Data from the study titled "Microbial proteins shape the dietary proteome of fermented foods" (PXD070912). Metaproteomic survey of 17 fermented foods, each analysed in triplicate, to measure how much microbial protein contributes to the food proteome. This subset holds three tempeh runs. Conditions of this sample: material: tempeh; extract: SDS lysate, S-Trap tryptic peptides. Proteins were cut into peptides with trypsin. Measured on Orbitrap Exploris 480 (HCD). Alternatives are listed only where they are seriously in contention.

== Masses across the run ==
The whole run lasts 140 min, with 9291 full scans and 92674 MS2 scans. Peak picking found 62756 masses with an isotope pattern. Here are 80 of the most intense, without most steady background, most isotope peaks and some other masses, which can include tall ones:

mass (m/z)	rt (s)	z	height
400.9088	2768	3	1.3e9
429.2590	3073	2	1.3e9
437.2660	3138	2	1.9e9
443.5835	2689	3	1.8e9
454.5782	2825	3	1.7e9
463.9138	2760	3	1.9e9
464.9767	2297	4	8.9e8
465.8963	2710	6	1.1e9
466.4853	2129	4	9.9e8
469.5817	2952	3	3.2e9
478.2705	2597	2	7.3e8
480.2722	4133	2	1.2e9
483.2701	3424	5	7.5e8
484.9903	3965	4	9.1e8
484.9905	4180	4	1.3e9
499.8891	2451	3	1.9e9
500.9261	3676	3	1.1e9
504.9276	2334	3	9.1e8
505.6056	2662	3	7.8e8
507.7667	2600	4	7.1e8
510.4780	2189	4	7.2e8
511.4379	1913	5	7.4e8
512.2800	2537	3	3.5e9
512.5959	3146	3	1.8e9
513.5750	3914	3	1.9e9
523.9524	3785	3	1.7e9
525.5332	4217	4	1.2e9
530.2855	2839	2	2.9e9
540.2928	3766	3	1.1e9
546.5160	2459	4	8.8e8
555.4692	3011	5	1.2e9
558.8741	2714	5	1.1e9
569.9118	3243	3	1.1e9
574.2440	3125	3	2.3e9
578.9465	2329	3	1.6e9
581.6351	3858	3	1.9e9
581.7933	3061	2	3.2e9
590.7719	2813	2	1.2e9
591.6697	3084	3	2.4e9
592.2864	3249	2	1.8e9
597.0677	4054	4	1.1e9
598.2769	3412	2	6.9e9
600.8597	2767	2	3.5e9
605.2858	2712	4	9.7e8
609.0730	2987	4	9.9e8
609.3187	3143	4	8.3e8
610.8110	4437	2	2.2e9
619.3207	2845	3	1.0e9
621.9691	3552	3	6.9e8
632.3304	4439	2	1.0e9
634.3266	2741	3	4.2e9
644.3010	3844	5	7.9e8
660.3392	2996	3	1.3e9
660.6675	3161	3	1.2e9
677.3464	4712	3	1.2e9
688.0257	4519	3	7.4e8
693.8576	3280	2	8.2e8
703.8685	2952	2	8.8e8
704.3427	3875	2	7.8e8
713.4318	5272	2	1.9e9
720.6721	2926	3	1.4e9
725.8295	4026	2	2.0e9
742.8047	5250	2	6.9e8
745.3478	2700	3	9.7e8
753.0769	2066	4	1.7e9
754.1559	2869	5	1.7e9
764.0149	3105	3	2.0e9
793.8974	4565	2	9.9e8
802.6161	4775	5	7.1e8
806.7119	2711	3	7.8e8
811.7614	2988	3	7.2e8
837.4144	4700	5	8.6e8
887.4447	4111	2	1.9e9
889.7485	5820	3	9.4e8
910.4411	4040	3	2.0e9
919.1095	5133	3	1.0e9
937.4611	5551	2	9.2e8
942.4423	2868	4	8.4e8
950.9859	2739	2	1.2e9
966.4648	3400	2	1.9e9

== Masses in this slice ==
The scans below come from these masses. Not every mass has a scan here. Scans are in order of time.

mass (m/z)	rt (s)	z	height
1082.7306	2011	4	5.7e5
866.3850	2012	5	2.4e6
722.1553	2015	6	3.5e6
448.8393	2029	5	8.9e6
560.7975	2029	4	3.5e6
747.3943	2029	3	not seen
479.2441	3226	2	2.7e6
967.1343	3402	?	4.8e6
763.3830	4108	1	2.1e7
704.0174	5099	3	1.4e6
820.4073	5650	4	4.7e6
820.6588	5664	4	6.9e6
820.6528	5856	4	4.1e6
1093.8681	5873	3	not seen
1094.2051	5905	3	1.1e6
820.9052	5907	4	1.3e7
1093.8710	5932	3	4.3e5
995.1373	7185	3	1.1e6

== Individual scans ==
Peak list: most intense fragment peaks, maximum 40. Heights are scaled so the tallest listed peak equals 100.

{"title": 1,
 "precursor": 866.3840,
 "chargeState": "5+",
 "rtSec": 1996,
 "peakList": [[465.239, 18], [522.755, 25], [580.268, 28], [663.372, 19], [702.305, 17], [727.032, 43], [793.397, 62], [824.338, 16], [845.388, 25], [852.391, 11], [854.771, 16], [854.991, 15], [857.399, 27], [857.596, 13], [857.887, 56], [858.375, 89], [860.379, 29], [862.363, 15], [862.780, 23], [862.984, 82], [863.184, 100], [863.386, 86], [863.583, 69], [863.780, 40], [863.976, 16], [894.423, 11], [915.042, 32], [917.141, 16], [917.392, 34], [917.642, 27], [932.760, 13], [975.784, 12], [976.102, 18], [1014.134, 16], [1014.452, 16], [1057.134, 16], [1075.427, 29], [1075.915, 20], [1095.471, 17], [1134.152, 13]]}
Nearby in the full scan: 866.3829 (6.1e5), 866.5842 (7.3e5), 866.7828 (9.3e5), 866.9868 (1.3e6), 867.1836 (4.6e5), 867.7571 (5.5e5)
Top hit: RPSHGKHEDDEDEDEEEDQPRPDHPPQRPSRPEQQE
Confidence: 90%
Fragment assignments:
465.239: b8^2+
522.755: b9^2+
580.268: b10^2+
663.372: b6
702.305: b12^2+
727.032: y18^3+
793.397: y13^2+
824.338: b14^2+
862.780: parent-H2O^5+
862.984: parent-NH3^5+
863.184: parent-NH3^5+ 13C
863.386: parent-NH3^5+ 13C2
863.583: parent-NH3^5+ 13C3
894.423: y22^3+
915.042: b23^3+
932.760: y23^3+
975.784: y24^3+
1057.134: y26^3+
1075.427: b18^2+
1095.471: y27^3+

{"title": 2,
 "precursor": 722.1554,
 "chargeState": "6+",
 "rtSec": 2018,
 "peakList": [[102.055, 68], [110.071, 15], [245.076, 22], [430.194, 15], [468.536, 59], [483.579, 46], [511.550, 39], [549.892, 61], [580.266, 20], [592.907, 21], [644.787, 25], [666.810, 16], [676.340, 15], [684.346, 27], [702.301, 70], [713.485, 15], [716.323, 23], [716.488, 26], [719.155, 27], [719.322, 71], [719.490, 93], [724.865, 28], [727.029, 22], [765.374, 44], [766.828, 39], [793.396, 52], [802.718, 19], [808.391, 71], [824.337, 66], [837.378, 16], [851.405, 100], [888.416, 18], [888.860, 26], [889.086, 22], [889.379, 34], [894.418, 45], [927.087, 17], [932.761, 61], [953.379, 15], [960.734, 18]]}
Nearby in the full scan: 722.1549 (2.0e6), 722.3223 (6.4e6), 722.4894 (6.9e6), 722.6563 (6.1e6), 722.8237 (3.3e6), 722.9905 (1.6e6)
Same neutral mass as scan 1, in a different charge state and at about the same time. Recurring here: scan 1's b10^2+, b12^2+, b14^2+, y13^2+, y18^3+, y22^3+ and y23^3+.
Top hit: RPSHGKHEDDEDEDEEEDQPRPDHPPQRPSRPEQQE
Confidence: 90%
Fragment assignments:
102.055: imm(E)
110.071: imm(H)
245.076: internal ED
430.194: b11^3+
468.536: b12^3+
483.579: y12^3+
511.550: b13^3+
549.892: b14^3+
580.266: b10^2+
592.907: b15^3+
644.787: b11^2+
676.340: y11^2+
684.346: y17^3+
702.301: b12^2+
719.155: parent-H2O^6+
719.322: parent-NH3^6+
719.490: parent-NH3^6+ 13C
724.865: y12^2+
727.029: y18^3+
765.374: y19^3+
766.828: b13^2+
793.396: y13^2+
808.391: y20^3+
824.337: b14^2+
851.405: y21^3+
888.860: b15^2+
894.418: y22^3+
932.761: y23^3+
953.379: b16^2+
960.734: b24^3+

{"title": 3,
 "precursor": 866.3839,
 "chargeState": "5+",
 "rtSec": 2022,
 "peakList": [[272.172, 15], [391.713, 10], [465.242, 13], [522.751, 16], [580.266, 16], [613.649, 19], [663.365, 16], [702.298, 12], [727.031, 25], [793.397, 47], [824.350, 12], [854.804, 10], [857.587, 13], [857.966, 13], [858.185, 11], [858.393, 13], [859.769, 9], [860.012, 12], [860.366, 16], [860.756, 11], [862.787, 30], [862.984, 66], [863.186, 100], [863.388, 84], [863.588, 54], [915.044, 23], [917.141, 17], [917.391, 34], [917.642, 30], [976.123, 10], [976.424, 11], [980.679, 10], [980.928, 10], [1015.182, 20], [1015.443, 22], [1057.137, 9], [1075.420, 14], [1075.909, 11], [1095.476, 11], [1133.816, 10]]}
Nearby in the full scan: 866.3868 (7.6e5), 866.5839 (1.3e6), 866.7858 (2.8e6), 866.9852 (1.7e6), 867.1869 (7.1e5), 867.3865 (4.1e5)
The same precursor as scan 1 and at about the same time. The peaks in common include that scan's b12^2+, b14^2+, b18^2+, b23^3+, y13^2+, y18^3+, y26^3+ and y27^3+.
Top hit: RPSHGKHEDDEDEDEEEDQPRPDHPPQRPSRPEQQE
Confidence: 60%
Fragment assignments:
391.713: b7-H2O^2+
465.242: b8^2+
522.751: b9^2+
580.266: b10^2+
663.365: b6
702.298: b12^2+
727.031: y18^3+
793.397: y13^2+
824.350: b14^2+
862.787: parent-H2O^5+
862.984: parent-NH3^5+
863.186: parent-NH3^5+ 13C
863.388: parent-NH3^5+ 13C2
863.588: parent-NH3^5+ 13C3
915.044: b23^3+
1057.137: y26^3+
1075.420: b18^2+
1095.476: y27^3+
1133.816: y28^3+

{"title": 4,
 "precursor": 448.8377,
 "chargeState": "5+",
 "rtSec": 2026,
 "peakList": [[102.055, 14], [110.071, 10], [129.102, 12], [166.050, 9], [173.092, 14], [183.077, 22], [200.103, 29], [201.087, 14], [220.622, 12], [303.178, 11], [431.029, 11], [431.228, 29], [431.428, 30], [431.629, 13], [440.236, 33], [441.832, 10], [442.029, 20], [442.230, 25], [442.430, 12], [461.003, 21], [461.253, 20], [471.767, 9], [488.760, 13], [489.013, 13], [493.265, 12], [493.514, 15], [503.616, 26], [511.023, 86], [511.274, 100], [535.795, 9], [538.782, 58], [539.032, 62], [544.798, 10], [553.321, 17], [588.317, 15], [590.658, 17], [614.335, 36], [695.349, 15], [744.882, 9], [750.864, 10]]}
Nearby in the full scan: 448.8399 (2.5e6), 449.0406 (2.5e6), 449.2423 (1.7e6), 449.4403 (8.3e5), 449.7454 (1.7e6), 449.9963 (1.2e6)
Top hit: AQAEASKRPPGHGATEVLHQR
Confidence: 90%
Fragment assignments:
102.055: imm(E)
110.071: imm(H)
183.077: b2-NH3
200.103: b2
220.622: y3^2+
303.178: y2
440.236: y3
461.253: b9-H2O^2+
538.782: b11-NH3^2+
553.321: y4
590.658: y16^3+
614.335: y17^3+

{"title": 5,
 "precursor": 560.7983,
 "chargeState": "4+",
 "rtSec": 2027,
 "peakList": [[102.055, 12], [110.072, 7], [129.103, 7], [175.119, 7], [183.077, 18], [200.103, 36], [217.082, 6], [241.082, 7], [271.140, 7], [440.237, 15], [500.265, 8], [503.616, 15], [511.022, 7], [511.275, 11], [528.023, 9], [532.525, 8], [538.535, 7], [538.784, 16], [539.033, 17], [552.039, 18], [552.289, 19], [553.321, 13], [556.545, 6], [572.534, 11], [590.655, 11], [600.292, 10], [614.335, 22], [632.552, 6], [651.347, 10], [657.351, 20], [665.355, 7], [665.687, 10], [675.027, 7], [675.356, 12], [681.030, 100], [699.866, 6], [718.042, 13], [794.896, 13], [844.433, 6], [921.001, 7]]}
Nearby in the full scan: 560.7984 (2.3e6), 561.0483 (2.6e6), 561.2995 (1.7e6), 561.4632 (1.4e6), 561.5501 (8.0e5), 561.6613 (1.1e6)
The same neutral mass as scan 4, in a different charge state and at about the same time. The peaks in common include that scan's b2, y3, y4, y16^3+ and y17^3+.
Top hit: AQAEASKRPPGHGATEVLHQR
Confidence: 99%
Fragment assignments:
102.055: imm(E)
110.072: imm(H)
175.119: y1
183.077: b2-NH3
200.103: b2
271.140: b3
440.237: y3
511.022: y19^4+
511.275: y19^4+ 13C
538.784: b11-NH3^2+
553.321: y4
556.545: parent-NH3^4+
590.655: y16^3+
614.335: y17^3+
657.351: y18^3+
681.030: y19^3+
699.866: y13^2+
794.896: b16^2+
844.433: b17^2+
921.001: y17^2+

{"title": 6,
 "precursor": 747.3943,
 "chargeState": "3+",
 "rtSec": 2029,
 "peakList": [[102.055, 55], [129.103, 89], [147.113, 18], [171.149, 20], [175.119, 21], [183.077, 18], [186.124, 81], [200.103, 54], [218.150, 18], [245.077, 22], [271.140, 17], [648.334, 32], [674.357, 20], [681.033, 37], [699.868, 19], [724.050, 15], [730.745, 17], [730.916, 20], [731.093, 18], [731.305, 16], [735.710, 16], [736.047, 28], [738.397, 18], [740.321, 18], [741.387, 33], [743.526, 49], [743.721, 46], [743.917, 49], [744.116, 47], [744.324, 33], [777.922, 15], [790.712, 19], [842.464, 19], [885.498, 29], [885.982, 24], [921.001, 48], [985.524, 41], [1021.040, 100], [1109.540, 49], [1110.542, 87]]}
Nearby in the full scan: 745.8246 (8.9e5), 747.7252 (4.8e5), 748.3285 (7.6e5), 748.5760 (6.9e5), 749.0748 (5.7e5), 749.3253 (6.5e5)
The same neutral mass as scan 5, in a different charge state and at about the same time. Shared peaks include that scan's b2, b3, y1, y13^2+, y17^2+ and y19^3+.
Top hit: AQAEASKRPPGHGATEVLHQR
Confidence: 90%
Fragment assignments:
102.055: imm(E)
175.119: y1
183.077: b2-NH3
200.103: b2
271.140: b3
681.033: y19^3+
699.868: y13^2+
741.387: parent-H2O^3+
777.922: y14^2+
921.001: y17^2+
985.524: y18^2+
1021.040: y19^2+

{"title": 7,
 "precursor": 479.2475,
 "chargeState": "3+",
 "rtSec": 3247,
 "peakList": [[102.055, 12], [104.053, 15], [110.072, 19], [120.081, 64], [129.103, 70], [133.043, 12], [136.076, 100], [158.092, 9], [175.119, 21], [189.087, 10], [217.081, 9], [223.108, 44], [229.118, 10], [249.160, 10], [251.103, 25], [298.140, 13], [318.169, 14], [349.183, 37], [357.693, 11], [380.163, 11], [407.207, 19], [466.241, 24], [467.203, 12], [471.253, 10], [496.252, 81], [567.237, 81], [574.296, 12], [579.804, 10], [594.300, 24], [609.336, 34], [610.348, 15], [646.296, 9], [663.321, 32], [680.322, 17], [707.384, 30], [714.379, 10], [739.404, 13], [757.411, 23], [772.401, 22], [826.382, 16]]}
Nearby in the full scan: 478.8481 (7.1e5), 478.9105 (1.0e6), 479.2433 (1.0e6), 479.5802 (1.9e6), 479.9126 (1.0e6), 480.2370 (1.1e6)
Top hit: NAGHSPVYLFSSR as its M+1 isotope
Confidence: 99%
Fragment assignments:
110.072: imm(H)
120.081: imm(F)
136.076: imm(Y)
158.092: a2
175.119: y1
349.183: y3
467.203: b5
496.252: y4
609.336: y5
646.296: b7-NH3
663.321: b7
772.401: y6
826.382: b8

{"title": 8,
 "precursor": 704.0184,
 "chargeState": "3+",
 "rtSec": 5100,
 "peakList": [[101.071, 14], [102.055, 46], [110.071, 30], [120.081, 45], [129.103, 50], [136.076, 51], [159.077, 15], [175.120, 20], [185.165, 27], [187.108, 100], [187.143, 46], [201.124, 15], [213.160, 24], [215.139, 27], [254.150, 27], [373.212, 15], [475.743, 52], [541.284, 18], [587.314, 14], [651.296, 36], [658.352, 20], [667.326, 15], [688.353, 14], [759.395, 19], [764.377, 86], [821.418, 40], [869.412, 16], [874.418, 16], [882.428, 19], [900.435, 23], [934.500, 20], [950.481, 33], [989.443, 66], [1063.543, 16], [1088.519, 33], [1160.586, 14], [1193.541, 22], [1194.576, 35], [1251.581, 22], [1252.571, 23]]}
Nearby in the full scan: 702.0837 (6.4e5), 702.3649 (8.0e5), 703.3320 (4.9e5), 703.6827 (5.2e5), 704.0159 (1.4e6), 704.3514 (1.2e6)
Top hit: ESETEKITLEPGDMIHIPA
Confidence: 50%
Fragment assignments:
102.055: a1
110.071: imm(H)
187.108: y2
475.743: y9^2+
651.296: internal PGDMIH
759.395: y14-NH3^2+
900.435: b8-H2O
950.481: y9
1160.586: b10

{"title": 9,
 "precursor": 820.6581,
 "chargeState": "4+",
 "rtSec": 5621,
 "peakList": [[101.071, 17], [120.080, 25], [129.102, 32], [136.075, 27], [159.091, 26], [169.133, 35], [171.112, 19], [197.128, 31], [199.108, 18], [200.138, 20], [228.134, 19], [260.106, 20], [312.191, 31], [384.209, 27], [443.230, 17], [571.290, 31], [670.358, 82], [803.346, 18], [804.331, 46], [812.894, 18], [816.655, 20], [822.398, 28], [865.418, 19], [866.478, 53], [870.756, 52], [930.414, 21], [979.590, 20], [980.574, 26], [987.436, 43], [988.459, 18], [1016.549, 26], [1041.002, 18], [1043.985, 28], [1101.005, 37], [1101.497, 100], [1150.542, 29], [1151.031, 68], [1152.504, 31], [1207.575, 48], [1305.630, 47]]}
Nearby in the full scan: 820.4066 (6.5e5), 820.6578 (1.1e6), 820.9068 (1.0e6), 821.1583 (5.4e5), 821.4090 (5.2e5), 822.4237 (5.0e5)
Top hit: TPLMQVPVLVDLNGN(+0.98)HLWVNC(+57.02)EQHYSSK
Confidence: 35%
Alternatives: TPLMQVPVLVDLNGNHLWVN(+0.98)C(+57.02)EQHYSSK (25%); TPLMQVPVLVDLN(+0.98)GNHLWVNC(+57.02)EQHYSSK (10%); TPLMQVPVLVDLNGNHLWVNC(+57.02)EQ(+0.98)HYSSK (10%)
Fragment assignments for the first candidate:
101.071: imm(Q)
129.102: y1-H2O
136.075: imm(Y)
159.091: imm(W)
169.133: internal VP-CO
171.112: a2
197.128: internal VP
199.108: b2
228.134: internal QV
260.106: internal MQ
312.191: b3
443.230: b4
571.290: b5
670.358: b6
866.478: b8
870.756: y22^3+
930.414: y15^2+
987.436: y16^2+
1043.985: y17^2+
1101.497: y18^2+
1151.031: y19^2+
1207.575: y20^2+
1305.630: y22^2+

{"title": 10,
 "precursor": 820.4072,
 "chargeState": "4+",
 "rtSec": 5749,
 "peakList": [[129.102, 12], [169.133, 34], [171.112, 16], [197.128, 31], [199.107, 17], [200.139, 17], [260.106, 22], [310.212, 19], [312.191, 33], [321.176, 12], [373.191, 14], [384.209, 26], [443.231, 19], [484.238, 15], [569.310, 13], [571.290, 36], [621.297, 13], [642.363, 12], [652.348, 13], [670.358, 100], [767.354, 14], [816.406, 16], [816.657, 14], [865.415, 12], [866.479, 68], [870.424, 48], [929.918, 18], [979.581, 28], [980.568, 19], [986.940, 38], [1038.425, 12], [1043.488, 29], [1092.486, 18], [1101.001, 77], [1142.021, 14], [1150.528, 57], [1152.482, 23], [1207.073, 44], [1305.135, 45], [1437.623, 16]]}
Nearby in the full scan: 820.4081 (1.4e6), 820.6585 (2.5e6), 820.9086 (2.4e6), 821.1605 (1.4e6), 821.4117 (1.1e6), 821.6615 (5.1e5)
Top hit: TPLMQVPVLVDLNGNHLWVNC(+57.02)EQHYSSK
Confidence: 99%
Fragment assignments:
129.102: y1-H2O
169.133: internal VP-CO
171.112: a2
197.128: internal VP
199.107: b2
260.106: internal MQ
310.212: internal PVL
312.191: b3
321.176: y3
373.191: internal LMQ
443.231: b4
484.238: y4
569.310: internal PLMQV
571.290: b5
621.297: y5
642.363: a6
652.348: b6-H2O
670.358: b6
767.354: y19^3+
866.479: b8
870.424: y22^3+
929.918: y15^2+
986.940: y16^2+
1038.425: y8
1043.488: y17^2+
1092.486: y18-NH3^2+
1101.001: y18^2+
1142.021: y19-NH3^2+
1150.528: y19^2+
1152.482: y9
1207.073: y20^2+
1305.135: y22^2+
1437.623: y11

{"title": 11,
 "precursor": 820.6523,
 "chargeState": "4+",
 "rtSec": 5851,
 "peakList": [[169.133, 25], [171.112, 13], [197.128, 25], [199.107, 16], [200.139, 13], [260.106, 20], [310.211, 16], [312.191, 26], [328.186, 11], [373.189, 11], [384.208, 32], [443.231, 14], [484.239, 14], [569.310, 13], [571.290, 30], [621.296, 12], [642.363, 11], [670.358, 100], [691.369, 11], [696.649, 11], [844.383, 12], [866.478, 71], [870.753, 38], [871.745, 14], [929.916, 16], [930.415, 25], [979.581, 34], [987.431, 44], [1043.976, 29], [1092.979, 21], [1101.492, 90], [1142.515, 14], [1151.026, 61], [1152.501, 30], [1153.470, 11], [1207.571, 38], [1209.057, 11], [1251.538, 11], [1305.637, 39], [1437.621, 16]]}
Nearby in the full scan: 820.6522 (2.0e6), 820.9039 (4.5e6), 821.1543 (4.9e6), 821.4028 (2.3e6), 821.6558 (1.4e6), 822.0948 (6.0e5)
Compared with scan 10, this peptide measures about 0.98 Da heavier. Shared peaks include that scan's b4, b5, b6, b8, y4, y5, y11 and y15^2+. Moved by the same mass, divided by the ion's charge: scan 10's y16^2+ to 987.431, y17^2+ to 1043.976, y18^2+ to 1101.492, y19^2+ to 1151.026, y20^2+ to 1207.571.
Top hit: TPLMQVPVLVDLN(+0.98)GNHLWVNC(+57.02)EQHYSSK
Confidence: 90%
Alternatives: TPLMQVPVLVDLNGN(+0.98)HLWVNC(+57.02)EQHYSSK (5%)
Fragment assignments for the first candidate:
169.133: internal VP-CO
171.112: a2
197.128: internal VP
199.107: b2
260.106: internal MQ
310.211: internal PVL
312.191: b3
328.186: internal LVD
373.189: internal LMQ
443.231: b4
484.239: y4
569.310: internal PLMQV
571.290: b5
621.296: y5
642.363: a6
670.358: b6
844.383: y13^2+
866.478: b8
870.753: y22^3+
929.916: y15^2+
930.415: y15^2+ 13C
987.431: y16^2+
1043.976: y17^2+
1092.979: y18-NH3^2+
1101.492: y18^2+
1142.515: y19-NH3^2+
1151.026: y19^2+
1207.571: y20^2+
1251.538: y10
1437.621: y11

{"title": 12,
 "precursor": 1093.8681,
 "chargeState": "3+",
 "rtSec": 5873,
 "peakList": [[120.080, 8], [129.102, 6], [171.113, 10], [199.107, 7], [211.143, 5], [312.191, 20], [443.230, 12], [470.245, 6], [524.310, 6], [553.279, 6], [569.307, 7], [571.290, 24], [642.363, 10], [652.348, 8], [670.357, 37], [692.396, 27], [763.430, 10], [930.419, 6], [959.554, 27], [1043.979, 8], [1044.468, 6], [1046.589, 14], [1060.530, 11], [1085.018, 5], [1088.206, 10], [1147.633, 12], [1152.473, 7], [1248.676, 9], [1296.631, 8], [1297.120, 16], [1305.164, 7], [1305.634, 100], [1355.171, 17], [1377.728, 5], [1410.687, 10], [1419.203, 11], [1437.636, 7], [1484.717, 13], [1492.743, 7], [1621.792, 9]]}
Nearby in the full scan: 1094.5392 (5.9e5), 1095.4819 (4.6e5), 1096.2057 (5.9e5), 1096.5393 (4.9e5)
Top hit: TPLMQVPVLVDLN(+0.98)GNHLWVNC(+57.02)EQHYSSK
Confidence: 45%
Alternatives: TPLMQVPVLVDLNGN(+0.98)HLWVNC(+57.02)EQHYSSK (35%)
Fragment assignments for the first candidate:
129.102: y1-H2O
171.113: a2
199.107: b2
211.143: internal PL
312.191: b3
443.230: b4
470.245: internal PLMQ
524.310: internal PVLVD
553.279: b5-H2O
571.290: b5
642.363: a6
652.348: b6-H2O
670.357: b6
1043.979: y17^2+
1088.206: parent-NH3^3+
1152.473: y9
1296.631: y22-H2O^2+
1297.120: y22-NH3^2+
1305.634: y22^2+
1355.171: y23^2+
1410.687: y24-NH3^2+
1419.203: y24^2+
1437.636: y11
1484.717: y25^2+

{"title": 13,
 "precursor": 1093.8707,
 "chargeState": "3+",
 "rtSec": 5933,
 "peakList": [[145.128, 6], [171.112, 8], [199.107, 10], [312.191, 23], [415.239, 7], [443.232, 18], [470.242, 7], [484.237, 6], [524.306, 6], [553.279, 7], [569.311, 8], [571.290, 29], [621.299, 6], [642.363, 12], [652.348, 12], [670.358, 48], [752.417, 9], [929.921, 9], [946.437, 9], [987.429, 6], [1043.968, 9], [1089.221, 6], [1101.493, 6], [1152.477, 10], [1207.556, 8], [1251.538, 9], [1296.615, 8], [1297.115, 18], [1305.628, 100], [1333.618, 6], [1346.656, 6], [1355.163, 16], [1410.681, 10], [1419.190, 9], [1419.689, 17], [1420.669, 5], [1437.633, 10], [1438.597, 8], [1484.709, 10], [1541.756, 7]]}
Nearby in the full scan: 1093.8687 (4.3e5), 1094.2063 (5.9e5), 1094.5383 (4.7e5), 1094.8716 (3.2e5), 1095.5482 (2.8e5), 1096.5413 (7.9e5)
The same neutral mass as scan 11, at another charge. The peaks in common include that scan's y5, y10, y11, y15^2+, y16^2+, y17^2+, y18^2+ and y20^2+.
Top hit: TPLMQVPVLVDLN(+0.98)GNHLWVNC(+57.02)EQHYSSK
Confidence: 95%
Fragment assignments:
171.112: a2
199.107: b2
312.191: b3
415.239: a4
443.232: b4
470.242: internal PLMQ
484.237: y4
524.306: internal PVLVD
553.279: b5-H2O
569.311: internal PLMQV
571.290: b5
621.299: y5
642.363: a6
652.348: b6-H2O
670.358: b6
929.921: y15^2+
987.429: y16^2+
1043.968: y17^2+
1101.493: y18^2+
1152.477: y9
1207.556: y20^2+
1251.538: y10
1296.615: y22-H2O^2+
1297.115: y22-NH3^2+
1305.628: y22^2+
1346.656: y23-NH3^2+
1355.163: y23^2+
1410.681: y24-NH3^2+
1419.190: y24^2+
1419.689: y24^2+ 13C
1437.633: y11
1484.709: y25^2+

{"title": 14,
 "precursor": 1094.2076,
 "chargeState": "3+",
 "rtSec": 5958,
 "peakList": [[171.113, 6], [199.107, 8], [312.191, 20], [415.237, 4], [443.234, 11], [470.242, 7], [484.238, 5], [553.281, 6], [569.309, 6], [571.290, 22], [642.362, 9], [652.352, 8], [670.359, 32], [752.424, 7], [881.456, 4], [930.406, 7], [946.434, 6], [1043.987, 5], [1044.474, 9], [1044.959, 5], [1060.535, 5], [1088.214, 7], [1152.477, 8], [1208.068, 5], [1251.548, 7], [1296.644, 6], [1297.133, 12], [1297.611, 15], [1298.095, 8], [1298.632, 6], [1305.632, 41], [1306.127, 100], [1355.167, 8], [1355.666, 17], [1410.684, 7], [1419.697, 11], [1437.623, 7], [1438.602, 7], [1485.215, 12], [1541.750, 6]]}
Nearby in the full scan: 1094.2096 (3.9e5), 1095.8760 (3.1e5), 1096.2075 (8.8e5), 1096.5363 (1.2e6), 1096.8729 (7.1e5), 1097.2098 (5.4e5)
Compared with scan 13, the neutral mass is about 1.01 Da heavier. Recurring here: scan 13's b3, b4, b5, b6, y4, y9, y10 and y11. Shifted by that mass, divided by the ion's charge: scan 13's y15^2+ to 930.406, y17^2+ to 1044.474, y20^2+ to 1208.068, y22^2+ to 1306.127, y23^2+ to 1355.666.
Top hit: TPLMQVPVLVDLN(+0.98)GN(+0.98)HLWVNC(+57.02)EQHYSSK
Confidence: 80%
Fragment assignments:
171.113: a2
199.107: b2
312.191: b3
415.237: a4
443.234: b4
470.242: internal PLMQ
484.238: y4
553.281: b5-H2O
571.290: b5
652.352: b6-H2O
670.359: b6
930.406: y15^2+
1044.474: y17^2+
1088.214: parent-H2O^3+
1152.477: y9
1208.068: y20^2+
1251.548: y10
1297.133: y22-H2O^2+
1297.611: y22-NH3^2+
1306.127: y22^2+
1355.666: y23^2+
1410.684: y24-H2O^2+
1419.697: y24^2+
1437.623: y11
1485.215: y25^2+
1541.750: y26^2+

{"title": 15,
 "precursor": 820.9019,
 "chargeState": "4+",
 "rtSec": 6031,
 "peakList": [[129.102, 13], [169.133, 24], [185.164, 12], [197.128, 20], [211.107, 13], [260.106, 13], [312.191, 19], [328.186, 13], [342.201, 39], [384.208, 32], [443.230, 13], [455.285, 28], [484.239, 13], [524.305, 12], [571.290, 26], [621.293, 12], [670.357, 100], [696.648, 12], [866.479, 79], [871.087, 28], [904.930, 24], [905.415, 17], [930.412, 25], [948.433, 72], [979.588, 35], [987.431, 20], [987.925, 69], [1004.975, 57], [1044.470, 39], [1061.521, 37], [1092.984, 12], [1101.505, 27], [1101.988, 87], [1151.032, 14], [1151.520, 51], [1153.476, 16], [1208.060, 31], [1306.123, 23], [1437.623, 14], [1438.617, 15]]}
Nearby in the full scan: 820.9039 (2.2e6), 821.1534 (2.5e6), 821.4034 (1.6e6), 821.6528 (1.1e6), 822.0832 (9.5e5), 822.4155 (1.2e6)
Compared with scan 13, the neutral mass is about 0.99 Da heavier. The peaks in common include scan 13's b3, b4, b5, b6, y4 and y5. Shifted by that mass, divided by the ion's charge: that scan's y9 to 1153.476, y11 to 1438.617, y15^2+ to 930.412, y16^2+ to 987.925, y17^2+ to 1044.470.
Top hit: TPLMQVPVLVDLN(+0.98)GNHLWVN(+0.98)C(+57.02)EQHYSSK
Confidence: 50%
Alternatives: TPLMQVPVLVDLN(+0.98)GN(+0.98)HLWVNC(+57.02)EQHYSSK (25%); TPLMQVPVLVDLN(+0.98)GNHLWVNC(+57.02)EQ(+0.98)HYSSK (20%)
Fragment assignments for the first candidate:
129.102: y1-H2O
169.133: internal VP-CO
197.128: internal VP
260.106: internal MQ
312.191: b3
328.186: internal LVD
443.230: b4
484.239: y4
524.305: internal PVLVD
571.290: b5
621.293: y5
670.357: b6
696.648: y17^3+
866.479: b8
871.087: y22^3+
930.412: y15^2+
987.925: y16^2+
1044.470: y17^2+
1092.984: y18-H2O^2+
1101.988: y18^2+
1151.520: y19^2+
1153.476: y9
1208.060: y20^2+
1306.123: y22^2+
1438.617: y11

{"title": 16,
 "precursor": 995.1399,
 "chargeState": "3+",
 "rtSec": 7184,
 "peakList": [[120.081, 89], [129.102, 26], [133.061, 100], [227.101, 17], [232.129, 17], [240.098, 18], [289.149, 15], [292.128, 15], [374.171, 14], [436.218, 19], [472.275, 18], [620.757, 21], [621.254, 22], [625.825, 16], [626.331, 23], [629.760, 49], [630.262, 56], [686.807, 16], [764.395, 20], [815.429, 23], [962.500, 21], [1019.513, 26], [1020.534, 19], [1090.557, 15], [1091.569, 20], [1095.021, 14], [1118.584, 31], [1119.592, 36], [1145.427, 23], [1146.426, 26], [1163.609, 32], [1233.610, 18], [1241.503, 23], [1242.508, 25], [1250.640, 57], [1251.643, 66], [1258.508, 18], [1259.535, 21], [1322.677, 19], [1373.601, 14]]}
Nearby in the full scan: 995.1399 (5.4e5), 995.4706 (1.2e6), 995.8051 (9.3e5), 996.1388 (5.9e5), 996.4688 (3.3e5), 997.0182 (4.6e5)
Top hit: QQEEENEGSNILSGFAPEFLKEAFGVN
Confidence: 90%
Fragment assignments:
120.081: imm(F)
133.061: y1
227.101: internal PE
232.129: y2
240.098: b2-NH3
289.149: y3
292.128: internal SGF
374.171: internal PEF
436.218: y4
625.825: y11^2+
626.331: y11^2+ 13C
764.395: y7
1020.534: y19^2+
1145.427: b10
1146.426: b10 13C
1233.610: y11-NH3
1241.503: b11-NH3
1242.508: b11-NH3 13C
1250.640: y11
1251.643: y11 13C
1258.508: b11

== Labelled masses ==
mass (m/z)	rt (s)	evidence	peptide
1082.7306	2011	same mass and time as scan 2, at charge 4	RPSHGKHEDDEDEDEEEDQPRPDHPPQRPSRPEQQE
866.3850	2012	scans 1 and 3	RPSHGKHEDDEDEDEEEDQPRPDHPPQRPSRPEQQE
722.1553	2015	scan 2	RPSHGKHEDDEDEDEEEDQPRPDHPPQRPSRPEQQE
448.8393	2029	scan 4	AQAEASKRPPGHGATEVLHQR
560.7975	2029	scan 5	AQAEASKRPPGHGATEVLHQR
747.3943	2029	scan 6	AQAEASKRPPGHGATEVLHQR
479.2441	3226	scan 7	NAGHSPVYLFSSR as its M+1 isotope
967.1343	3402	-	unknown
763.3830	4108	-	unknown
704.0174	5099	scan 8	ESETEKITLEPGDMIHIPA (uncertain)
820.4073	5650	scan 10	TPLMQVPVLVDLNGNHLWVNC(+57.02)EQHYSSK
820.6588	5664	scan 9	TPLMQVPVLVDLNGN(+0.98)HLWVNC(+57.02)EQHYSSK (only a guess)
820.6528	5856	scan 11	TPLMQVPVLVDLN(+0.98)GNHLWVNC(+57.02)EQHYSSK (site uncertain)
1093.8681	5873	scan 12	TPLMQVPVLVDLN(+0.98)GNHLWVNC(+57.02)EQHYSSK (only a guess)
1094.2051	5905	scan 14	TPLMQVPVLVDLN(+0.98)GN(+0.98)HLWVNC(+57.02)EQHYSSK (uncertain)
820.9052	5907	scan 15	TPLMQVPVLVDLN(+0.98)GNHLWVN(+0.98)C(+57.02)EQHYSSK (site uncertain)
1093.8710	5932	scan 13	TPLMQVPVLVDLN(+0.98)GNHLWVNC(+57.02)EQHYSSK
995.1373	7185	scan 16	QQEEENEGSNILSGFAPEFLKEAFGVN